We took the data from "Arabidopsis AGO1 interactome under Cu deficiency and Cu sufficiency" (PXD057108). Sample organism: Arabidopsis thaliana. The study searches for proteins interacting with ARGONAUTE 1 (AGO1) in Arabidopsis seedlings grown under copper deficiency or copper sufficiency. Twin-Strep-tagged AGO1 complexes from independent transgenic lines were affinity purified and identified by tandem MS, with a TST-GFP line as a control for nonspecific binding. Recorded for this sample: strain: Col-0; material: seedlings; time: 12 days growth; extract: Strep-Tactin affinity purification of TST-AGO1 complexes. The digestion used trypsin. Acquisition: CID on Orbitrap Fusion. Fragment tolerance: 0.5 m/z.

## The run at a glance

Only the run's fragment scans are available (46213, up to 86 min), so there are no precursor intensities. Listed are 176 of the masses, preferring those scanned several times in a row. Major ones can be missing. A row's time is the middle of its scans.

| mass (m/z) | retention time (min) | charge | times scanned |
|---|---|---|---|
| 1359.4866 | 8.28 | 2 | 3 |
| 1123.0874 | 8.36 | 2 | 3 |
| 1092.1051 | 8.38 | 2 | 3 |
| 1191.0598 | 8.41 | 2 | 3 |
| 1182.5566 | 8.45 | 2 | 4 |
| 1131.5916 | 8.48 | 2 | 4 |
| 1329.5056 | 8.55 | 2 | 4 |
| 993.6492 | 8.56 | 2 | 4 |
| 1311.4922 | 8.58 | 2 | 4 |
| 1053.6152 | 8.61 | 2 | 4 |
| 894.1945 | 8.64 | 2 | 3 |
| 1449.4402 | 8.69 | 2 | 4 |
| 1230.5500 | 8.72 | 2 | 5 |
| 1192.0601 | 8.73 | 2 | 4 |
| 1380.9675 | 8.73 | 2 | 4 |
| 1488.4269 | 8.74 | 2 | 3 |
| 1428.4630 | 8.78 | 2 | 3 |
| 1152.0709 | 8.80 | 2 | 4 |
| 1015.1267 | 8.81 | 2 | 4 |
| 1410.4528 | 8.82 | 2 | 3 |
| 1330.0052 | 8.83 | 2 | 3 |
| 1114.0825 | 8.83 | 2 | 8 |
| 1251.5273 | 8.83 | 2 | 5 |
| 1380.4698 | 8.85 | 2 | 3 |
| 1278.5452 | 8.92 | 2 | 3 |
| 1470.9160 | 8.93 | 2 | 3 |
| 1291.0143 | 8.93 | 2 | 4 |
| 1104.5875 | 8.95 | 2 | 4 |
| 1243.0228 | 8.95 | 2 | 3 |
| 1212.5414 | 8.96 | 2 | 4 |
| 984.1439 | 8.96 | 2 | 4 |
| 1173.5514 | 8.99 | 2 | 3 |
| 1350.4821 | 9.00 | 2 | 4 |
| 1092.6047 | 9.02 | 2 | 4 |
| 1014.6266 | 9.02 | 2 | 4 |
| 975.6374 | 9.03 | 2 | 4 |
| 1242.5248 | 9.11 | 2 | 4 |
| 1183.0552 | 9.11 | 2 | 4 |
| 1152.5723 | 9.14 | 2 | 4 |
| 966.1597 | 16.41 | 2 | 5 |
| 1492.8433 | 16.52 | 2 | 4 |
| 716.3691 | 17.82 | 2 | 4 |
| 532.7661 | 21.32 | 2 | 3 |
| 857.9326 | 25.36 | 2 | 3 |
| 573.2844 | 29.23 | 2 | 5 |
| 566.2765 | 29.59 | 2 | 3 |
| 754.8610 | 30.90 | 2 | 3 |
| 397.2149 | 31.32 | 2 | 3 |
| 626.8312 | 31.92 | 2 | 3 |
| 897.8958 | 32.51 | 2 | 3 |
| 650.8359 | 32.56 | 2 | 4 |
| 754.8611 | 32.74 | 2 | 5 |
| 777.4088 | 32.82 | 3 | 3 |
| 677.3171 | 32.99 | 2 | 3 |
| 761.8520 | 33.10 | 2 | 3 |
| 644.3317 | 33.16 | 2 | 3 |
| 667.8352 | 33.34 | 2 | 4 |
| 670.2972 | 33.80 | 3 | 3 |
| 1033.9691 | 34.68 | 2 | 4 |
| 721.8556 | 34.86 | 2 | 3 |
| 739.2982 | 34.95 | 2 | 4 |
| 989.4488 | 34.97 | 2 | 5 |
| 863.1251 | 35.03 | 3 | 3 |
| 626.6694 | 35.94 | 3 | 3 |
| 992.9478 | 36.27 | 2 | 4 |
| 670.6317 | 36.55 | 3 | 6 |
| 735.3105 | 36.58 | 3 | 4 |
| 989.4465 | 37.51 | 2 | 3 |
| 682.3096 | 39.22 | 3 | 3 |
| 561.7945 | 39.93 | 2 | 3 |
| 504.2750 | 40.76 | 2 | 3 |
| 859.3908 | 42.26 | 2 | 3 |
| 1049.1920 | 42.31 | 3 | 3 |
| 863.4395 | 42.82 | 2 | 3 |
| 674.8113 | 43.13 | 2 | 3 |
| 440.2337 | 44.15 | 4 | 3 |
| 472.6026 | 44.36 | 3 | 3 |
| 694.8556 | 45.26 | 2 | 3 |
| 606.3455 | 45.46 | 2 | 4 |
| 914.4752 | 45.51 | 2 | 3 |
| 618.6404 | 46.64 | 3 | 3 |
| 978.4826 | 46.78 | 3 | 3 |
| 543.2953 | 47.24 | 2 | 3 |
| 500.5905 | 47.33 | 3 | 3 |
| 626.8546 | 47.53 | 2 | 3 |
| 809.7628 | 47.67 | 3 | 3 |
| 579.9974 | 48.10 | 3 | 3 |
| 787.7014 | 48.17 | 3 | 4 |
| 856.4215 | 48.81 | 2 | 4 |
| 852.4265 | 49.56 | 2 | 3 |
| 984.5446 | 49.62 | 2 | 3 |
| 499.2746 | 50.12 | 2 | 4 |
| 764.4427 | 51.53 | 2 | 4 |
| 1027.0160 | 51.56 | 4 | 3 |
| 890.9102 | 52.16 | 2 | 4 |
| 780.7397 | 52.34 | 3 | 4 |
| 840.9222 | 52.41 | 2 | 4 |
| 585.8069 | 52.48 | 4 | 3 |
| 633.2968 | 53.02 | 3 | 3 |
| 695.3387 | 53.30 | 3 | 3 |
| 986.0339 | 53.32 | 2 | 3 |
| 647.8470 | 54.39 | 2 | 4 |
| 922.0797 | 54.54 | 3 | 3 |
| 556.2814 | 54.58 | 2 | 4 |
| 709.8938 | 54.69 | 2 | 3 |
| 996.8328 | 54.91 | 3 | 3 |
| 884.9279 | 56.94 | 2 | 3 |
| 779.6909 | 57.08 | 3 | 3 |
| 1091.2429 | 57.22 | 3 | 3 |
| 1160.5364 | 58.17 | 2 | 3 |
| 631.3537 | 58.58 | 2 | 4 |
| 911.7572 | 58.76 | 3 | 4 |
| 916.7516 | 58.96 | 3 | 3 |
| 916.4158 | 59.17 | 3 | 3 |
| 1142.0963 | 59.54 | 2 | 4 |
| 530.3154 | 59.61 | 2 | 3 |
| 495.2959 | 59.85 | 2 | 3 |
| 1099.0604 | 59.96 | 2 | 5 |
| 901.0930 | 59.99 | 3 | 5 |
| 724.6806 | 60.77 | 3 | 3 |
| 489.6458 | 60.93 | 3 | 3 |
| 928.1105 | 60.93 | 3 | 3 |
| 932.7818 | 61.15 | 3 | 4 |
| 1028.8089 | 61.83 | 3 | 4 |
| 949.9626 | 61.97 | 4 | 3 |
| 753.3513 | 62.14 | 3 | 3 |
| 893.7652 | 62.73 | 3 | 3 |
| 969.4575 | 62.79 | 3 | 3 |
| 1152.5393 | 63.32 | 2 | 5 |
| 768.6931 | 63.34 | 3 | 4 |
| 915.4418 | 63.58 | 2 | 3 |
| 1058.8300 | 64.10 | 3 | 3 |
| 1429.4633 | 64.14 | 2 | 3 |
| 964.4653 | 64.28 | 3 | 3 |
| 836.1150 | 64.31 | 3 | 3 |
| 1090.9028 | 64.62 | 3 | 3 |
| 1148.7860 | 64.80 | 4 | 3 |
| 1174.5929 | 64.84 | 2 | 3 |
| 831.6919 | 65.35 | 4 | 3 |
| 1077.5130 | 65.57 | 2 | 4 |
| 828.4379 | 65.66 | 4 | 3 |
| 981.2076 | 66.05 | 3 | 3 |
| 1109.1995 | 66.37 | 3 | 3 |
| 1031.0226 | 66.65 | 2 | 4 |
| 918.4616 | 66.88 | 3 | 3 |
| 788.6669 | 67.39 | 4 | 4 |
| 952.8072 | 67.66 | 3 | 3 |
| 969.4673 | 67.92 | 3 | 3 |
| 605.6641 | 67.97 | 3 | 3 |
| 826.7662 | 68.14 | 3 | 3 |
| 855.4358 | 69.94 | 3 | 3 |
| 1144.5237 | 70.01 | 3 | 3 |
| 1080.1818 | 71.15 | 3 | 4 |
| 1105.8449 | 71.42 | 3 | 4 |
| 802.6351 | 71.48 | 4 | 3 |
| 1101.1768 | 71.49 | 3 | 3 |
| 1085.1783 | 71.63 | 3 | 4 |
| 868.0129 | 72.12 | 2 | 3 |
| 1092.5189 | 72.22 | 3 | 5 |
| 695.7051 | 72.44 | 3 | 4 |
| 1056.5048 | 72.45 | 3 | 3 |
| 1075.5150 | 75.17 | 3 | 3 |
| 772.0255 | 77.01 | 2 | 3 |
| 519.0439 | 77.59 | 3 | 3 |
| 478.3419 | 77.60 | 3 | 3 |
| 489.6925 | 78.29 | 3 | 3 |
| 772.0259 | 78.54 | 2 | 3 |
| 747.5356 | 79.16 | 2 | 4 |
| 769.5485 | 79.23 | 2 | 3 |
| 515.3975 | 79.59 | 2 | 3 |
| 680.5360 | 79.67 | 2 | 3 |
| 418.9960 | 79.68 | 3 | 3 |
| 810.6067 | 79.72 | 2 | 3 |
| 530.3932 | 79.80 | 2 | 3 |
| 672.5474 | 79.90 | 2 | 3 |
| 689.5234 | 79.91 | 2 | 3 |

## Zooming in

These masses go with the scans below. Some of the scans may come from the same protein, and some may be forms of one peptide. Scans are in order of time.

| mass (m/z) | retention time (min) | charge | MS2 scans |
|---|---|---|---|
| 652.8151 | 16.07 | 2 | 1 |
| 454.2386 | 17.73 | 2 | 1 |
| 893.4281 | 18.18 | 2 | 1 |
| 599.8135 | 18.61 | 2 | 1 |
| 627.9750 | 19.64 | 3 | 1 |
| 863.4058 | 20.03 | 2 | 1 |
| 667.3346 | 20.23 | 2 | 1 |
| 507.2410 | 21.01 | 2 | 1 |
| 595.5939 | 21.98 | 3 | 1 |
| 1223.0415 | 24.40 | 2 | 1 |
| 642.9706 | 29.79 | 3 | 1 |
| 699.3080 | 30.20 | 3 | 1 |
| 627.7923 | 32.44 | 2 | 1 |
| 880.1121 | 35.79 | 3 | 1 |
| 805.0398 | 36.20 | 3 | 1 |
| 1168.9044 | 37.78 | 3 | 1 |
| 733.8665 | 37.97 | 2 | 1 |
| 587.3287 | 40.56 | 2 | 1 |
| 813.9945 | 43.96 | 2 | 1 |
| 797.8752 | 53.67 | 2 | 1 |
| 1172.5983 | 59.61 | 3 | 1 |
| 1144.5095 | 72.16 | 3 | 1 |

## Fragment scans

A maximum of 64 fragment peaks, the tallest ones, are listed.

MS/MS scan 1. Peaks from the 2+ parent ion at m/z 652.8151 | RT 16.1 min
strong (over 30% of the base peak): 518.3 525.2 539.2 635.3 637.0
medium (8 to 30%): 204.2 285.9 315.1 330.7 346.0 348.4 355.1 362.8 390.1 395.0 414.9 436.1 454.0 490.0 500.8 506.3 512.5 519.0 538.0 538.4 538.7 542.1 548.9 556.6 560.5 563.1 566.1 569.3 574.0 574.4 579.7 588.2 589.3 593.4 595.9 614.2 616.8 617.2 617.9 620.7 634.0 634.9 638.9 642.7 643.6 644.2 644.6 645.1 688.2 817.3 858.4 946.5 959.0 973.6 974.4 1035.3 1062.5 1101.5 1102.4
Interpretation: SRSQDNEGVQGK
Confidence in the match: 99%
From: Histone deacetylation protein Rxt3 (C24_LOCUS21566, A0A5S9Y2W4)
Peaks accounted for: 817.3 -> b7, 973.6 -> b9, 1101.5 -> b10, 315.1 -> y3-NH3, 688.2 -> b6, 643.6 -> precursor-H2O++, 204.2 -> y2, 574.4 -> b5, 617.2 -> y6

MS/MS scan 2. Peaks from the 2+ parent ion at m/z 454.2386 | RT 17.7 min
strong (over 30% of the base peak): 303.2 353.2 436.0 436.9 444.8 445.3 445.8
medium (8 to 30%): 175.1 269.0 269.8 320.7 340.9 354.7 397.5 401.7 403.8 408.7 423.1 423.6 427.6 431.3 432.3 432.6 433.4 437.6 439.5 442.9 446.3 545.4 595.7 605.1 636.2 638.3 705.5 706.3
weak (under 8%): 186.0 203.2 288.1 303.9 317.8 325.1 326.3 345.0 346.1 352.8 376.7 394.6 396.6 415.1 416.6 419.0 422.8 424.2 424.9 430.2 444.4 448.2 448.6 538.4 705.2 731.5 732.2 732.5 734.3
Interpretation: TTC[+57.0215]IEKR
Confidence in the match: 99%
From: Dihydrolipoyl dehydrogenase 1, mitochondrial (LPD1, Q9M5K3) (or a close relative)
Peaks accounted for: 445.3 -> precursor-H2O++, 353.2 -> y5++, 303.2 -> y2, 432.3 -> y3, 403.8 -> y6++, 705.5 -> y5, 175.1 -> y1 or a2, 605.1 -> b5, 545.4 -> y4, 203.2 -> b2, 345.0 -> b3-H2O

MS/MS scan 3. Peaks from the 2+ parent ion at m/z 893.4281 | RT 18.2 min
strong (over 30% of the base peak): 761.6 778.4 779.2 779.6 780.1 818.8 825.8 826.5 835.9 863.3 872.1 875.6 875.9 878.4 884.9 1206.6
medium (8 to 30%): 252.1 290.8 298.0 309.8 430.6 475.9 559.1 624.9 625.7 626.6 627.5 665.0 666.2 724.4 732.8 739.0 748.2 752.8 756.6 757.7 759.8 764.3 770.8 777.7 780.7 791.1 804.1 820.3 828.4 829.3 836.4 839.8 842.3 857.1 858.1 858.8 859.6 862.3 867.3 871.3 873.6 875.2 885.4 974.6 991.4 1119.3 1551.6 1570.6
Interpretation: KANEHSQLGQTSNSER
Confidence in the match: 90%
From: Paired amphipathic helix protein Sin3-like 3 (SNL3, O48686)
Peaks accounted for: 778.4 -> b7-NH3, 884.9 -> precursor-H2O++, 1206.6 -> y11, 878.4 -> y8, 1119.3 -> y10, 991.4 -> y9

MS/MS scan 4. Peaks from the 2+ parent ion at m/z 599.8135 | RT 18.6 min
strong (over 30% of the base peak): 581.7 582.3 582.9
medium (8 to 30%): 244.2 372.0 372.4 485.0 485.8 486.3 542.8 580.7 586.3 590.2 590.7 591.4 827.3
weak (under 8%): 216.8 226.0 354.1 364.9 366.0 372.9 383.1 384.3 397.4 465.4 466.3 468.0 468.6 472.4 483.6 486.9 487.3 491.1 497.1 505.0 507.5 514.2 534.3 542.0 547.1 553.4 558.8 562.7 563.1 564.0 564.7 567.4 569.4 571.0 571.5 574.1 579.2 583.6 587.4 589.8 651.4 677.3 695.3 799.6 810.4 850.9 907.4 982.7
Interpretation: GGGGGNNVVDKPK
Confidence in the match: 99%
From: AT4G01090 protein (At4g01090, Q9M155)
Peaks accounted for: 590.7 -> precursor-H2O++, 542.8 -> y11++, 586.3 -> y5, 372.4 -> y3, 827.3 -> b10, 244.2 -> y2, 383.1 -> b6-NH3, 514.2 -> b7, 497.1 -> b7-NH3, 695.3 -> b9-NH3, 569.4 -> y5-NH3, 487.3 -> y4, 587.4 -> y5 13C, 810.4 -> b10-NH3

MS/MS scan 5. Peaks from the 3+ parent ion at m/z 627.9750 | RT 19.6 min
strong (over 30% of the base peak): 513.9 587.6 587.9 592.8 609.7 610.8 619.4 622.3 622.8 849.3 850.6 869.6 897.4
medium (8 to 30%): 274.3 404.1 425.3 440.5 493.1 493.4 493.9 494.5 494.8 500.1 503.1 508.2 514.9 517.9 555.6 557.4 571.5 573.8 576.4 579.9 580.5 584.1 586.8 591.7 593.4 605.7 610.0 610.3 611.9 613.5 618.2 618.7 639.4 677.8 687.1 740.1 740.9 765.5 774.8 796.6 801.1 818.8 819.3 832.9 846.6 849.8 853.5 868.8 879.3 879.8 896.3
Interpretation: RSHEEGVTHPSSSSSVAK
Confidence in the match: 99%
From: Histone deacetylation protein Rxt3 (C24_LOCUS21566, A0A5S9Y2W4)
Peaks accounted for: 609.7 -> b11++, 849.3 -> y9, 832.9 -> b16++, 896.3 -> b8, 493.9 -> y10++ or b14+++, 404.1 -> y4, 740.1 -> b14++, 425.3 -> y9++, 639.4 -> b5

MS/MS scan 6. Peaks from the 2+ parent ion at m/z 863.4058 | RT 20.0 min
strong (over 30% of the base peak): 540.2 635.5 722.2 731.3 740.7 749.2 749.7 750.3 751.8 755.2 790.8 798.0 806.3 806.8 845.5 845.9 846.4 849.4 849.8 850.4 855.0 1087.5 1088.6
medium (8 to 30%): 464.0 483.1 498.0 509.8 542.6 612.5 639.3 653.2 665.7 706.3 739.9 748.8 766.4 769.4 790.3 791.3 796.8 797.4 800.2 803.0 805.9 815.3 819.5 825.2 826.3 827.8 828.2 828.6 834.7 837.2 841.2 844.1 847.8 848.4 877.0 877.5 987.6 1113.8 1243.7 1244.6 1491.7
Interpretation: SHEEGVTHPSSSSSVAK
Confidence in the match: 99%
From: Histone deacetylation protein Rxt3 (C24_LOCUS21566, A0A5S9Y2W4)
Peaks accounted for: 849.4 -> y9, 1087.5 -> y11, 1088.6 -> y11 13C, 540.2 -> b5, 1243.7 -> y13, 790.3 -> b16++, 1244.6 -> y13 13C, 639.3 -> b6, 483.1 -> b4, 877.5 -> b8

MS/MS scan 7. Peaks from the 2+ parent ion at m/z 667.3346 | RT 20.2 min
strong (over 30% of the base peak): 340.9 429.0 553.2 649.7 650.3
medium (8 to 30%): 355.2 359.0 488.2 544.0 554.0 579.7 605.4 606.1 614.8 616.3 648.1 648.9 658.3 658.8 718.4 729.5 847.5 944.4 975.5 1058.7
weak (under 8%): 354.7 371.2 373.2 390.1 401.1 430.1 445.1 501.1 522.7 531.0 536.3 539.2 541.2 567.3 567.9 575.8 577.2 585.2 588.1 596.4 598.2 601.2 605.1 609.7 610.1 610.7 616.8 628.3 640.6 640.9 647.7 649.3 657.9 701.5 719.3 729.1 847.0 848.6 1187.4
Interpretation: TGAEKEISQNEK
Confidence in the match: 99%
From: Histone deacetylation protein Rxt3 (C24_LOCUS21566, A0A5S9Y2W4)
Peaks accounted for: 553.2 -> y9++, 658.3 -> precursor-H2O++, 847.5 -> y7, 605.4 -> y5, 359.0 -> b4, 544.0 -> y9-H2O++, 944.4 -> b9, 488.2 -> y8++, 1058.7 -> b10, 975.5 -> y8, 729.5 -> b7, 616.3 -> b6, 718.4 -> y6, 390.1 -> y3, 848.6 -> y7 13C, 598.2 -> b6-H2O, 719.3 -> y6 13C, 373.2 -> y3-NH3

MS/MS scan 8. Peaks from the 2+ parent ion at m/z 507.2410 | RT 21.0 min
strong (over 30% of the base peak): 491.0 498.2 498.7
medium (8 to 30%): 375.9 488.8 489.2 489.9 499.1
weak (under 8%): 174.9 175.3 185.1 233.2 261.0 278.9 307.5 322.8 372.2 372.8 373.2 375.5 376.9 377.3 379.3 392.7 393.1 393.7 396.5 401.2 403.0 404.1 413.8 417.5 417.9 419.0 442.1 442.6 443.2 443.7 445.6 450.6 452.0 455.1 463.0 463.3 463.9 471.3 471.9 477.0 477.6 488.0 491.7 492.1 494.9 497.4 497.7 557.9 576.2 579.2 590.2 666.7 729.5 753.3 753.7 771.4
Interpretation: EMYGETKR
Confidence in the match: 90%
From: Histone deacetylation protein Rxt3 (C24_LOCUS21566, A0A5S9Y2W4)
Peaks accounted for: 498.2 -> precursor-H2O++, 377.3 -> y6++, 753.3 -> y6, 590.2 -> y5, 261.0 -> b2, 442.6 -> y7++, 404.1 -> y3

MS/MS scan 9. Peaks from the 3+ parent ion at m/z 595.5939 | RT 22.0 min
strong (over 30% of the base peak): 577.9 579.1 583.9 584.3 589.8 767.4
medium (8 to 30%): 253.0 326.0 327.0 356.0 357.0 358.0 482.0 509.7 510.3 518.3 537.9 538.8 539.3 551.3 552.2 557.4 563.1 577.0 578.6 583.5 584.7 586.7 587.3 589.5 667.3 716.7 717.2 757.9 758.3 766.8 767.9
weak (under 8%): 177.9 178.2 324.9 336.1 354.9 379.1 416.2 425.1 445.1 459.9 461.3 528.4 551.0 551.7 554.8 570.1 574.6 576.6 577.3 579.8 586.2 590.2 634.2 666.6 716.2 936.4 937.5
Interpretation: DHTVSATHGDMDQNTR
Confidence in the match: 99%
From: Eukaryotic initiation factor 4A-1 (EIF4A1, P41376) (or a close relative)
Peaks accounted for: 589.8 -> precursor-H2O+++, 766.8 -> y14++, 557.4 -> y15+++, 716.7 -> y13++, 253.0 -> b2, 326.0 -> a3, 518.3 -> y4, 577.0 -> b11++, 336.1 -> b3-H2O, 936.4 -> y8, 634.2 -> b12++

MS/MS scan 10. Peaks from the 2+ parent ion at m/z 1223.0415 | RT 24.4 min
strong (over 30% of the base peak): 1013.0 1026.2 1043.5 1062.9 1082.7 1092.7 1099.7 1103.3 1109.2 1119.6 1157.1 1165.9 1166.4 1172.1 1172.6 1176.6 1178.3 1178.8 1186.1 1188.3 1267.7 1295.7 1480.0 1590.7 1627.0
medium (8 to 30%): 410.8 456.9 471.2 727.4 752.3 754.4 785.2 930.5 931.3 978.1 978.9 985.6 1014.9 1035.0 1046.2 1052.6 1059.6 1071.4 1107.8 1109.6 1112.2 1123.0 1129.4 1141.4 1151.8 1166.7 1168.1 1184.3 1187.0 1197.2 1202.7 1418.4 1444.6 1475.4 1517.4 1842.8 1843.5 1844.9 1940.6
Interpretation: AIQASQQQSSHEAMETDNNNNK
Confidence in the match: 90%
From: Histone deacetylation protein Rxt3 (C24_LOCUS21566, A0A5S9Y2W4)
Peaks accounted for: 1166.4 -> b11, 1295.7 -> b12, 1590.7 -> y14, 1627.0 -> b15, 930.5 -> y8-H2O, 727.4 -> b7, 978.9 -> b18++ or y17-H2O++, 471.2 -> b5, 1842.8 -> b17, 931.3 -> y8-H2O 13C, 752.3 -> y13++

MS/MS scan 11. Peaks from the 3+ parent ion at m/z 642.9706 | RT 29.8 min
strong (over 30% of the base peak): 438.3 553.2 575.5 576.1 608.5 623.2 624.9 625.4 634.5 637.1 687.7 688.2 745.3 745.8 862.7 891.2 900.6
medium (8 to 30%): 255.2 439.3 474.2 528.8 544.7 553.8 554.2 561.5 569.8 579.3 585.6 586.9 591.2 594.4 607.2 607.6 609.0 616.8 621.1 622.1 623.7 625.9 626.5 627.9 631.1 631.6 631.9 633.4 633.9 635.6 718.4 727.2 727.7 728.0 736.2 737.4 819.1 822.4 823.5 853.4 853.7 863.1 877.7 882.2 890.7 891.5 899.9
Interpretation: SDRDAKFERPGDDFSGK
Confidence in the match: 99%
From: Histone deacetylation protein Rxt3 (C24_LOCUS21566, A0A5S9Y2W4)
Peaks accounted for: 637.1 -> precursor-H2O+++, 745.8 -> b13++, 438.3 -> y4, 553.2 -> y5, 891.2 -> b16++, 688.2 -> b12++, 575.5 -> b15+++ or y15+++, 862.7 -> b15++, 474.2 -> b4, 439.3 -> y4 13C, 727.7 -> y13++, 627.9 -> y11++, 863.1 -> y15++, 819.1 -> b14++, 822.4 -> y8

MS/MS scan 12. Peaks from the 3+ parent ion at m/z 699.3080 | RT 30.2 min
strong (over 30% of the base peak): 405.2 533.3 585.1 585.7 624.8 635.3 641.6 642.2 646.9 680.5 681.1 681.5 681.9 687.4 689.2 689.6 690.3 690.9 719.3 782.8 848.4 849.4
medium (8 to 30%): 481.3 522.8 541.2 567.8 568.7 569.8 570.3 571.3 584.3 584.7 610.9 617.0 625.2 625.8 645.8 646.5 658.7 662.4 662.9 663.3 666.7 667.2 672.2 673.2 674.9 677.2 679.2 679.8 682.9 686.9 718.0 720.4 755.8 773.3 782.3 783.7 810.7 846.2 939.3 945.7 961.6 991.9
Interpretation: ISEKESEDGC[+57.0215]LEGEGATER
Confidence in the match: 99%
From: Histone deacetylation protein Rxt3 (C24_LOCUS21566, A0A5S9Y2W4)
Peaks accounted for: 719.3 -> y7, 689.2 -> b12++, 533.3 -> y5, 848.4 -> y8, 405.2 -> y3, 624.8 -> b11++, 849.4 -> y8 13C, 782.8 -> b14++, 481.3 -> y9++, 961.6 -> b18++ or y9, 720.4 -> y7 13C, 991.9 -> y18++, 718.0 -> b13++, 662.4 -> y6, 570.3 -> b5-NH3

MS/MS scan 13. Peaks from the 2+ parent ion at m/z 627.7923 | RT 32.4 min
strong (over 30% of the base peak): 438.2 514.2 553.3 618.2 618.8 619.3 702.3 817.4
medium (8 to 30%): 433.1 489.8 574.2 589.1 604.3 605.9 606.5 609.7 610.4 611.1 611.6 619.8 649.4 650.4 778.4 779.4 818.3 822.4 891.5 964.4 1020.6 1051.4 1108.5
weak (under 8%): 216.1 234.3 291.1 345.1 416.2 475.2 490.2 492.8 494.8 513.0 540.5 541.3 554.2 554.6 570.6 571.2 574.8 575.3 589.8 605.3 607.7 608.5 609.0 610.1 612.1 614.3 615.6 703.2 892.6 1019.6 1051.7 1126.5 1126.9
Compared with scan 11, this peptide measures about 672.32 Da lighter. Recurring here: that scan's y4, y5 and y8.
Interpretation: FERPGDDFSGK
Confidence in the match: 99%
From: Histone deacetylation protein Rxt3 (C24_LOCUS21566, A0A5S9Y2W4)
Peaks accounted for: 618.8 -> precursor-H2O++, 817.4 -> b7, 702.3 -> b6, 438.2 -> y4, 553.3 -> y5, 822.4 -> y8, 489.8 -> y9++, 433.1 -> b3, 818.3 -> b7 13C, 1108.5 -> b10, 964.4 -> b8, 1051.4 -> b9, 291.1 -> y3, 703.2 -> b6 13C, 416.2 -> b3-NH3

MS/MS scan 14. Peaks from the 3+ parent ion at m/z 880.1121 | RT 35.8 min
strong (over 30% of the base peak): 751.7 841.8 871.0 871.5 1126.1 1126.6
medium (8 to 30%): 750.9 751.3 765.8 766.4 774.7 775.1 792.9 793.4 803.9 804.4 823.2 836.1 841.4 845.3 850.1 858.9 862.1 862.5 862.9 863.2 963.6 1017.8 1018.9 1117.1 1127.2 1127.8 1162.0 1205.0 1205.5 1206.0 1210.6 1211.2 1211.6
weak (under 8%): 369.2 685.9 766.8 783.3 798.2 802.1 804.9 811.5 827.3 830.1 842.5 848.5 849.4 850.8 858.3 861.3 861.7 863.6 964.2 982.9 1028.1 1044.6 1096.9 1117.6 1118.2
Interpretation: DLSAPVEGSHLEGRETVGENKVDAK selected as M+1
Confidence in the match: 90%
From: Histone deacetylation protein Rxt3 (C24_LOCUS21566, A0A5S9Y2W4)
Peaks accounted for: 1126.1 -> y21++, 841.8 -> y24+++, 823.2 -> y15++, 751.3 -> b8-H2O or y21+++, 766.4 -> y14++, 803.9 -> y23+++, 1205.5 -> y23++, 775.1 -> y22+++, 963.6 -> y18++, 1162.0 -> y22++, 1117.1 -> y21-H2O++, 1210.6 -> b23++, 1028.1 -> y19++, 369.2 -> b4-H2O, 685.9 -> y19+++

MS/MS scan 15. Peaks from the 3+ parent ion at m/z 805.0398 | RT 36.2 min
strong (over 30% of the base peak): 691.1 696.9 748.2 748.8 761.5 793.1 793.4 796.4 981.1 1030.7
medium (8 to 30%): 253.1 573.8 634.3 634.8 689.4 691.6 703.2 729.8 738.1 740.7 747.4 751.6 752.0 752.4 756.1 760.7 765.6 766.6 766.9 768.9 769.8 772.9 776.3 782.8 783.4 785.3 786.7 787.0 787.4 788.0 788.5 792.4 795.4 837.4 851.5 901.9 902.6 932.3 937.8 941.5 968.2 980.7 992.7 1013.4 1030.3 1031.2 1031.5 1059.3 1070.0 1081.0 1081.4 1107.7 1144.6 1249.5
Against scan 9, this peptide measures about 628.34 Da heavier. Shared peaks include scan 9's b2 and b12++. Shifted by that mass, divided by the ion's charge: scan 9's y13++ to 1030.7 (y18++ here), y14++ to 1081.0 (y19++ here), y15+++ to 766.9 (y20+++ here).
Interpretation: DHTVSATHGDMDQNTRDIIMR
Confidence in the match: 99%
From: Eukaryotic initiation factor 4A-1 (EIF4A1, P41376) (or a close relative)
Peaks accounted for: 981.1 -> y17++, 696.9 -> y11++, 1030.7 -> y18++, 1081.0 -> y19++, 901.9 -> y15++, 253.1 -> b2, 766.9 -> y20+++, 937.8 -> y16++, 634.3 -> b12++, 851.5 -> y14++, 782.8 -> y13++, 689.4 -> b13-H2O++, 941.5 -> b17++

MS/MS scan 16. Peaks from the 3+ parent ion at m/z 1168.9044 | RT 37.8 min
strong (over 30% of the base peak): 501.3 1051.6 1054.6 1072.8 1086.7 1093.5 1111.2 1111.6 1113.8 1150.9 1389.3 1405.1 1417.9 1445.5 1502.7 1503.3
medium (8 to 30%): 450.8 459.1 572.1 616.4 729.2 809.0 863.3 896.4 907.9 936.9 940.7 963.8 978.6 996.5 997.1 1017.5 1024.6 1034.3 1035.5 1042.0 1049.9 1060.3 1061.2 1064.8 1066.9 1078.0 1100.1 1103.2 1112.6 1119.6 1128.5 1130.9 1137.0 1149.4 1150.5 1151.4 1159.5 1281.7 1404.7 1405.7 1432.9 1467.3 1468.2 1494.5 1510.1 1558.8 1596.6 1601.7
Interpretation: TGAEKEISQNEKELGEASAKPSEQEYVAPEQK
Confidence in the match: 90%
From: Histone deacetylation protein Rxt3 (C24_LOCUS21566, A0A5S9Y2W4)
Peaks accounted for: 1502.7 -> b28++, 1417.9 -> b26++, 501.3 -> y4, 1445.5 -> y26++, 1467.3 -> b27++, 1404.7 -> y12, 1159.5 -> y21++ or a11, 572.1 -> y5, 616.4 -> b6, 1510.1 -> y27++, 1049.9 -> y28+++, 907.9 -> b17++

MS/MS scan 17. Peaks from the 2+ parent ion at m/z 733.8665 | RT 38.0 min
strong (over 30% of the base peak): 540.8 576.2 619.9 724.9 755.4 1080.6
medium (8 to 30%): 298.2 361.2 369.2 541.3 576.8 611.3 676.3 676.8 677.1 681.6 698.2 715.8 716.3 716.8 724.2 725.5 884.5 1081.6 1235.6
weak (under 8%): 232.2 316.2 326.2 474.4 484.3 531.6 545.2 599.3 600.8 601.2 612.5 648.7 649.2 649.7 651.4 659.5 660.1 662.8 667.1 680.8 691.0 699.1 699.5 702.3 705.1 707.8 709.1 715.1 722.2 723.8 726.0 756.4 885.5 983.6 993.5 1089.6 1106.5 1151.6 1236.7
Interpretation: DLSAPVEGSHLEGR
Confidence in the match: 99%
From: Histone deacetylation protein Rxt3 (C24_LOCUS21566, A0A5S9Y2W4)
Peaks accounted for: 1080.6 -> y10, 540.8 -> y10++, 619.9 -> y12++, 724.9 -> precursor-H2O++, 755.4 -> y7, 576.2 -> y11++, 1081.6 -> y10 13C, 676.3 -> y13++, 884.5 -> y8, 298.2 -> b3-H2O, 369.2 -> b4-H2O, 698.2 -> y6, 1235.6 -> b12, 611.3 -> y5, 361.2 -> y3, 983.6 -> y9, 993.5 -> b10, 474.4 -> y4, 232.2 -> y2, 316.2 -> b3, 885.5 -> y8 13C, 484.3 -> b5, 1151.6 -> y11, 756.4 -> y7 13C, 1106.5 -> b11, 1236.7 -> b12 13C, 699.1 -> y6 13C, 612.5 -> y5 13C

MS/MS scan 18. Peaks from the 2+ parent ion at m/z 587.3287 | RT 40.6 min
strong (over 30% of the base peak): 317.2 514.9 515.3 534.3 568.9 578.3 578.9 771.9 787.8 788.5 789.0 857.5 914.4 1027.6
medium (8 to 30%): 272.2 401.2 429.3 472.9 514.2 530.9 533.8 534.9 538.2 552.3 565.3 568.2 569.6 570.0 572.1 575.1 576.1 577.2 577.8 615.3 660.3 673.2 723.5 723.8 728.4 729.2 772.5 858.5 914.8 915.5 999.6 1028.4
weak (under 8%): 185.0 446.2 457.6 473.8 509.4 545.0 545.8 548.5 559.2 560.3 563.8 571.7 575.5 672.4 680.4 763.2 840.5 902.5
Interpretation: RDELTLEGIK
Confidence in the match: 99%
From: Eukaryotic initiation factor 4A-1 (EIF4A1, P41376) (or a close relative)
Peaks accounted for: 578.3 -> precursor-H2O++, 857.5 -> b7, 1027.6 -> b9, 317.2 -> y3, 914.4 -> b8, 858.5 -> b7 13C, 615.3 -> b5, 401.2 -> b3, 728.4 -> b6, 429.3 -> y4-NH3 or b7++, 514.2 -> b4, 660.3 -> y6, 729.2 -> b6 13C, 272.2 -> b2, 446.2 -> y4, 902.5 -> y8, 559.2 -> y5, 509.4 -> y9++, 840.5 -> b7-NH3

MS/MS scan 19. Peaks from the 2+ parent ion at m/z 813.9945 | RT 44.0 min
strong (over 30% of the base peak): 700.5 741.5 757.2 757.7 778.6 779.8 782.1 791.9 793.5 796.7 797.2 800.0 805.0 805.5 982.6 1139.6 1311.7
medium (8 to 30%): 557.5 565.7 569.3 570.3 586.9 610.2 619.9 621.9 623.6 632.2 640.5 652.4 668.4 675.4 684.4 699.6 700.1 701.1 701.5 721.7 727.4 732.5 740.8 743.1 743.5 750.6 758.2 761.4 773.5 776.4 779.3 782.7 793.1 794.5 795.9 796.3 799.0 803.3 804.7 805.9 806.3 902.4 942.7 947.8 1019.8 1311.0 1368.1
Interpretation: ILVKRDELTLEGIK
Confidence in the match: 95%
From: Eukaryotic initiation factor 4A-1 (EIF4A1, P41376) (or a close relative)
Peaks accounted for: 805.0 -> precursor-H2O++, 757.7 -> y13++, 773.5 -> y7, 701.1 -> y12++, 902.4 -> y8

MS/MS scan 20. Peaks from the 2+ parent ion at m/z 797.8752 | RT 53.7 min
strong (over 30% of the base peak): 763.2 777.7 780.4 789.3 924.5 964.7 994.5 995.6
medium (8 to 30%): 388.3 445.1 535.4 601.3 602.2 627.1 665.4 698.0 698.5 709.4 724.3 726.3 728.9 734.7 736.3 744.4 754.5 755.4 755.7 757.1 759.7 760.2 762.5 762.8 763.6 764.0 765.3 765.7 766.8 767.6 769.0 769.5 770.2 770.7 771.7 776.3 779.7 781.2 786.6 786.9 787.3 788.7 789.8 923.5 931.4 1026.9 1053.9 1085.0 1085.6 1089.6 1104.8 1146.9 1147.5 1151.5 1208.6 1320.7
Interpretation: AEEDGVAC[+57.0215]VEFIAGK
Confidence in the match: 99%
From: Dihydrolipoyl dehydrogenase 1, mitochondrial (LPD1, Q9M5K3) (or a close relative)
Peaks accounted for: 994.5 -> y9, 789.3 -> precursor-H2O++, 601.3 -> b6, 762.5 -> y14++, 698.0 -> y13++, 923.5 -> y8, 445.1 -> b4, 1320.7 -> b12, 931.4 -> b9, 388.3 -> y4, 535.4 -> y5

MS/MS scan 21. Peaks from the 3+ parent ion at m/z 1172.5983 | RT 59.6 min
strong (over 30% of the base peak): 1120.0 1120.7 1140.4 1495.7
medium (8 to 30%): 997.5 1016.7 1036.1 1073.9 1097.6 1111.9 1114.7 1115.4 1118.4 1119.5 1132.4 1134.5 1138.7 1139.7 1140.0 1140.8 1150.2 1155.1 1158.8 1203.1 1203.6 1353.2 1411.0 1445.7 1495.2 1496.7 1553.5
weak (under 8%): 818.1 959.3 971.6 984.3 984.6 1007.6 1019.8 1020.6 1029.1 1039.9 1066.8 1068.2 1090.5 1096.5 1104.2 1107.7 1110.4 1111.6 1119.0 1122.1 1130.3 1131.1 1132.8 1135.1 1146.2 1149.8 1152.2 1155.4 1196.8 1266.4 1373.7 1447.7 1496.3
Interpretation: LAIIDPTSGDQPLYNEDKTVAVTVN[+0.9840]GEIYNHK
Confidence in the match: 20%
Other candidates: LAIIDPTSGDQPLYNEDKTVAVTVNGEIYNHK selected as M+1 [20%]; LAIIDPTSGDQPLYN[+0.9840]EDKTVAVTVNGEIYNHK [15%]; LAIIDPTSGDQPLYNEDKTVAVTVNGEIYN[+0.9840]HK [5%]; anything else [40%]
A deamidated peptide is hard to tell from a heavier isotope of the unmodified one.
From: Asparagine synthetase [glutamine-hydrolyzing] 2 (ASN2, Q9LV77), if the peptide is right
Peaks accounted for (first sequence): 1495.7 -> y27++, 997.5 -> y27+++, 1036.1 -> y28+++, 1553.5 -> y28++, 1155.1 -> y20++, 1203.1 -> y21++, 1016.7 -> y18++, 1073.9 -> y29+++, 1353.2 -> y24++, 1111.6 -> b11

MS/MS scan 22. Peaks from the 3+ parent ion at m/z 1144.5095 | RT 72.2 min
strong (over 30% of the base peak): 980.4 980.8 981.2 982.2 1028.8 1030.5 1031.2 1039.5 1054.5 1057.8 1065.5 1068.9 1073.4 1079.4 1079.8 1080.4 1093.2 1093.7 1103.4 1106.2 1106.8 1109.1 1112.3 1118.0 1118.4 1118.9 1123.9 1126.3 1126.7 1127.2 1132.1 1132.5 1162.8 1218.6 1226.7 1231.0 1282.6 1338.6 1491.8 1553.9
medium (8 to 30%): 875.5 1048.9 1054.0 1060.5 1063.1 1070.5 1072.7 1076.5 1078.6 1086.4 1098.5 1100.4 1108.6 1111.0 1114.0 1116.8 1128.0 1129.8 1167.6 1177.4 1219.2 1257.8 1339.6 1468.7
Interpretation: none found

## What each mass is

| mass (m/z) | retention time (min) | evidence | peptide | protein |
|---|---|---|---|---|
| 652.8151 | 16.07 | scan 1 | SRSQDNEGVQGK | Histone deacetylation protein Rxt3 (A0A5S9Y2W4) |
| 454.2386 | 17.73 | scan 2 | TTC[+57.0215]IEKR | LPD1 (or a close relative) |
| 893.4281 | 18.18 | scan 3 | KANEHSQLGQTSNSER | SNL3 |
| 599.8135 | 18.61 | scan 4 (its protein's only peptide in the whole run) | GGGGGNNVVDKPK | AT4G01090 protein (Q9M155) (rests on one peptide) |
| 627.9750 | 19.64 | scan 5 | RSHEEGVTHPSSSSSVAK | Histone deacetylation protein Rxt3 (A0A5S9Y2W4) |
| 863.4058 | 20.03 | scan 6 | SHEEGVTHPSSSSSVAK | Histone deacetylation protein Rxt3 (A0A5S9Y2W4) |
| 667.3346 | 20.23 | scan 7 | TGAEKEISQNEK | Histone deacetylation protein Rxt3 (A0A5S9Y2W4) |
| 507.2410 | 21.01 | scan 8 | EMYGETKR | Histone deacetylation protein Rxt3 (A0A5S9Y2W4) |
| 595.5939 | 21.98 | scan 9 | DHTVSATHGDMDQNTR | EIF4A1 (or a close relative) |
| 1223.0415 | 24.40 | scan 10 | AIQASQQQSSHEAMETDNNNNK | Histone deacetylation protein Rxt3 (A0A5S9Y2W4) |
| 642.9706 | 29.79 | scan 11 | SDRDAKFERPGDDFSGK | Histone deacetylation protein Rxt3 (A0A5S9Y2W4) |
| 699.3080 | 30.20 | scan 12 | ISEKESEDGC[+57.0215]LEGEGATER | Histone deacetylation protein Rxt3 (A0A5S9Y2W4) |
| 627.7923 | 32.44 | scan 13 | FERPGDDFSGK | Histone deacetylation protein Rxt3 (A0A5S9Y2W4) |
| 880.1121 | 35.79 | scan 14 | DLSAPVEGSHLEGRETVGENKVDAK selected as M+1 | Histone deacetylation protein Rxt3 (A0A5S9Y2W4) |
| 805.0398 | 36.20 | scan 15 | DHTVSATHGDMDQNTRDIIMR | EIF4A1 (or a close relative) |
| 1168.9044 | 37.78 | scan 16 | TGAEKEISQNEKELGEASAKPSEQEYVAPEQK | Histone deacetylation protein Rxt3 (A0A5S9Y2W4) |
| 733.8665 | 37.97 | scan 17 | DLSAPVEGSHLEGR | Histone deacetylation protein Rxt3 (A0A5S9Y2W4) |
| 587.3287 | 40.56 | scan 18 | RDELTLEGIK | EIF4A1 (or a close relative) |
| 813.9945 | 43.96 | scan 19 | ILVKRDELTLEGIK | EIF4A1 (or a close relative) |
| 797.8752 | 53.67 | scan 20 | AEEDGVAC[+57.0215]VEFIAGK | LPD1 (or a close relative) |
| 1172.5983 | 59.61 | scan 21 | LAIIDPTSGDQPLYNEDKTVAVTVN[+0.9840]GEIYNHK (only a guess) | ASN2, if the peptide is right |
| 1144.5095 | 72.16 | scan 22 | unassigned | - |

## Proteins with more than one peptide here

- Scans 1, 5, 6, 7, 8, 10, 11, 12, 13, 14, 16 and 17: 12 peptides of Histone deacetylation protein Rxt3 (C24_LOCUS21566, A0A5S9Y2W4). These scans cover residues 7-24, 216-223, 230-246, 324-348, 431-462, 499-517, 549-560 and 813-834 of its 918 residues.
- Scans 2 and 20: 2 peptides of Dihydrolipoyl dehydrogenase 1, mitochondrial (LPD1, Q9M5K3). These scans cover residues 69-75 and 365-379 of its 507 residues. Each could also come from a close relative.
- Scans 9, 15, 18 and 19: 4 peptides of Eukaryotic initiation factor 4A-1 (EIF4A1, P41376). These scans cover residues 240-253 and 302-322 of its 412 residues. Each could also come from a close relative.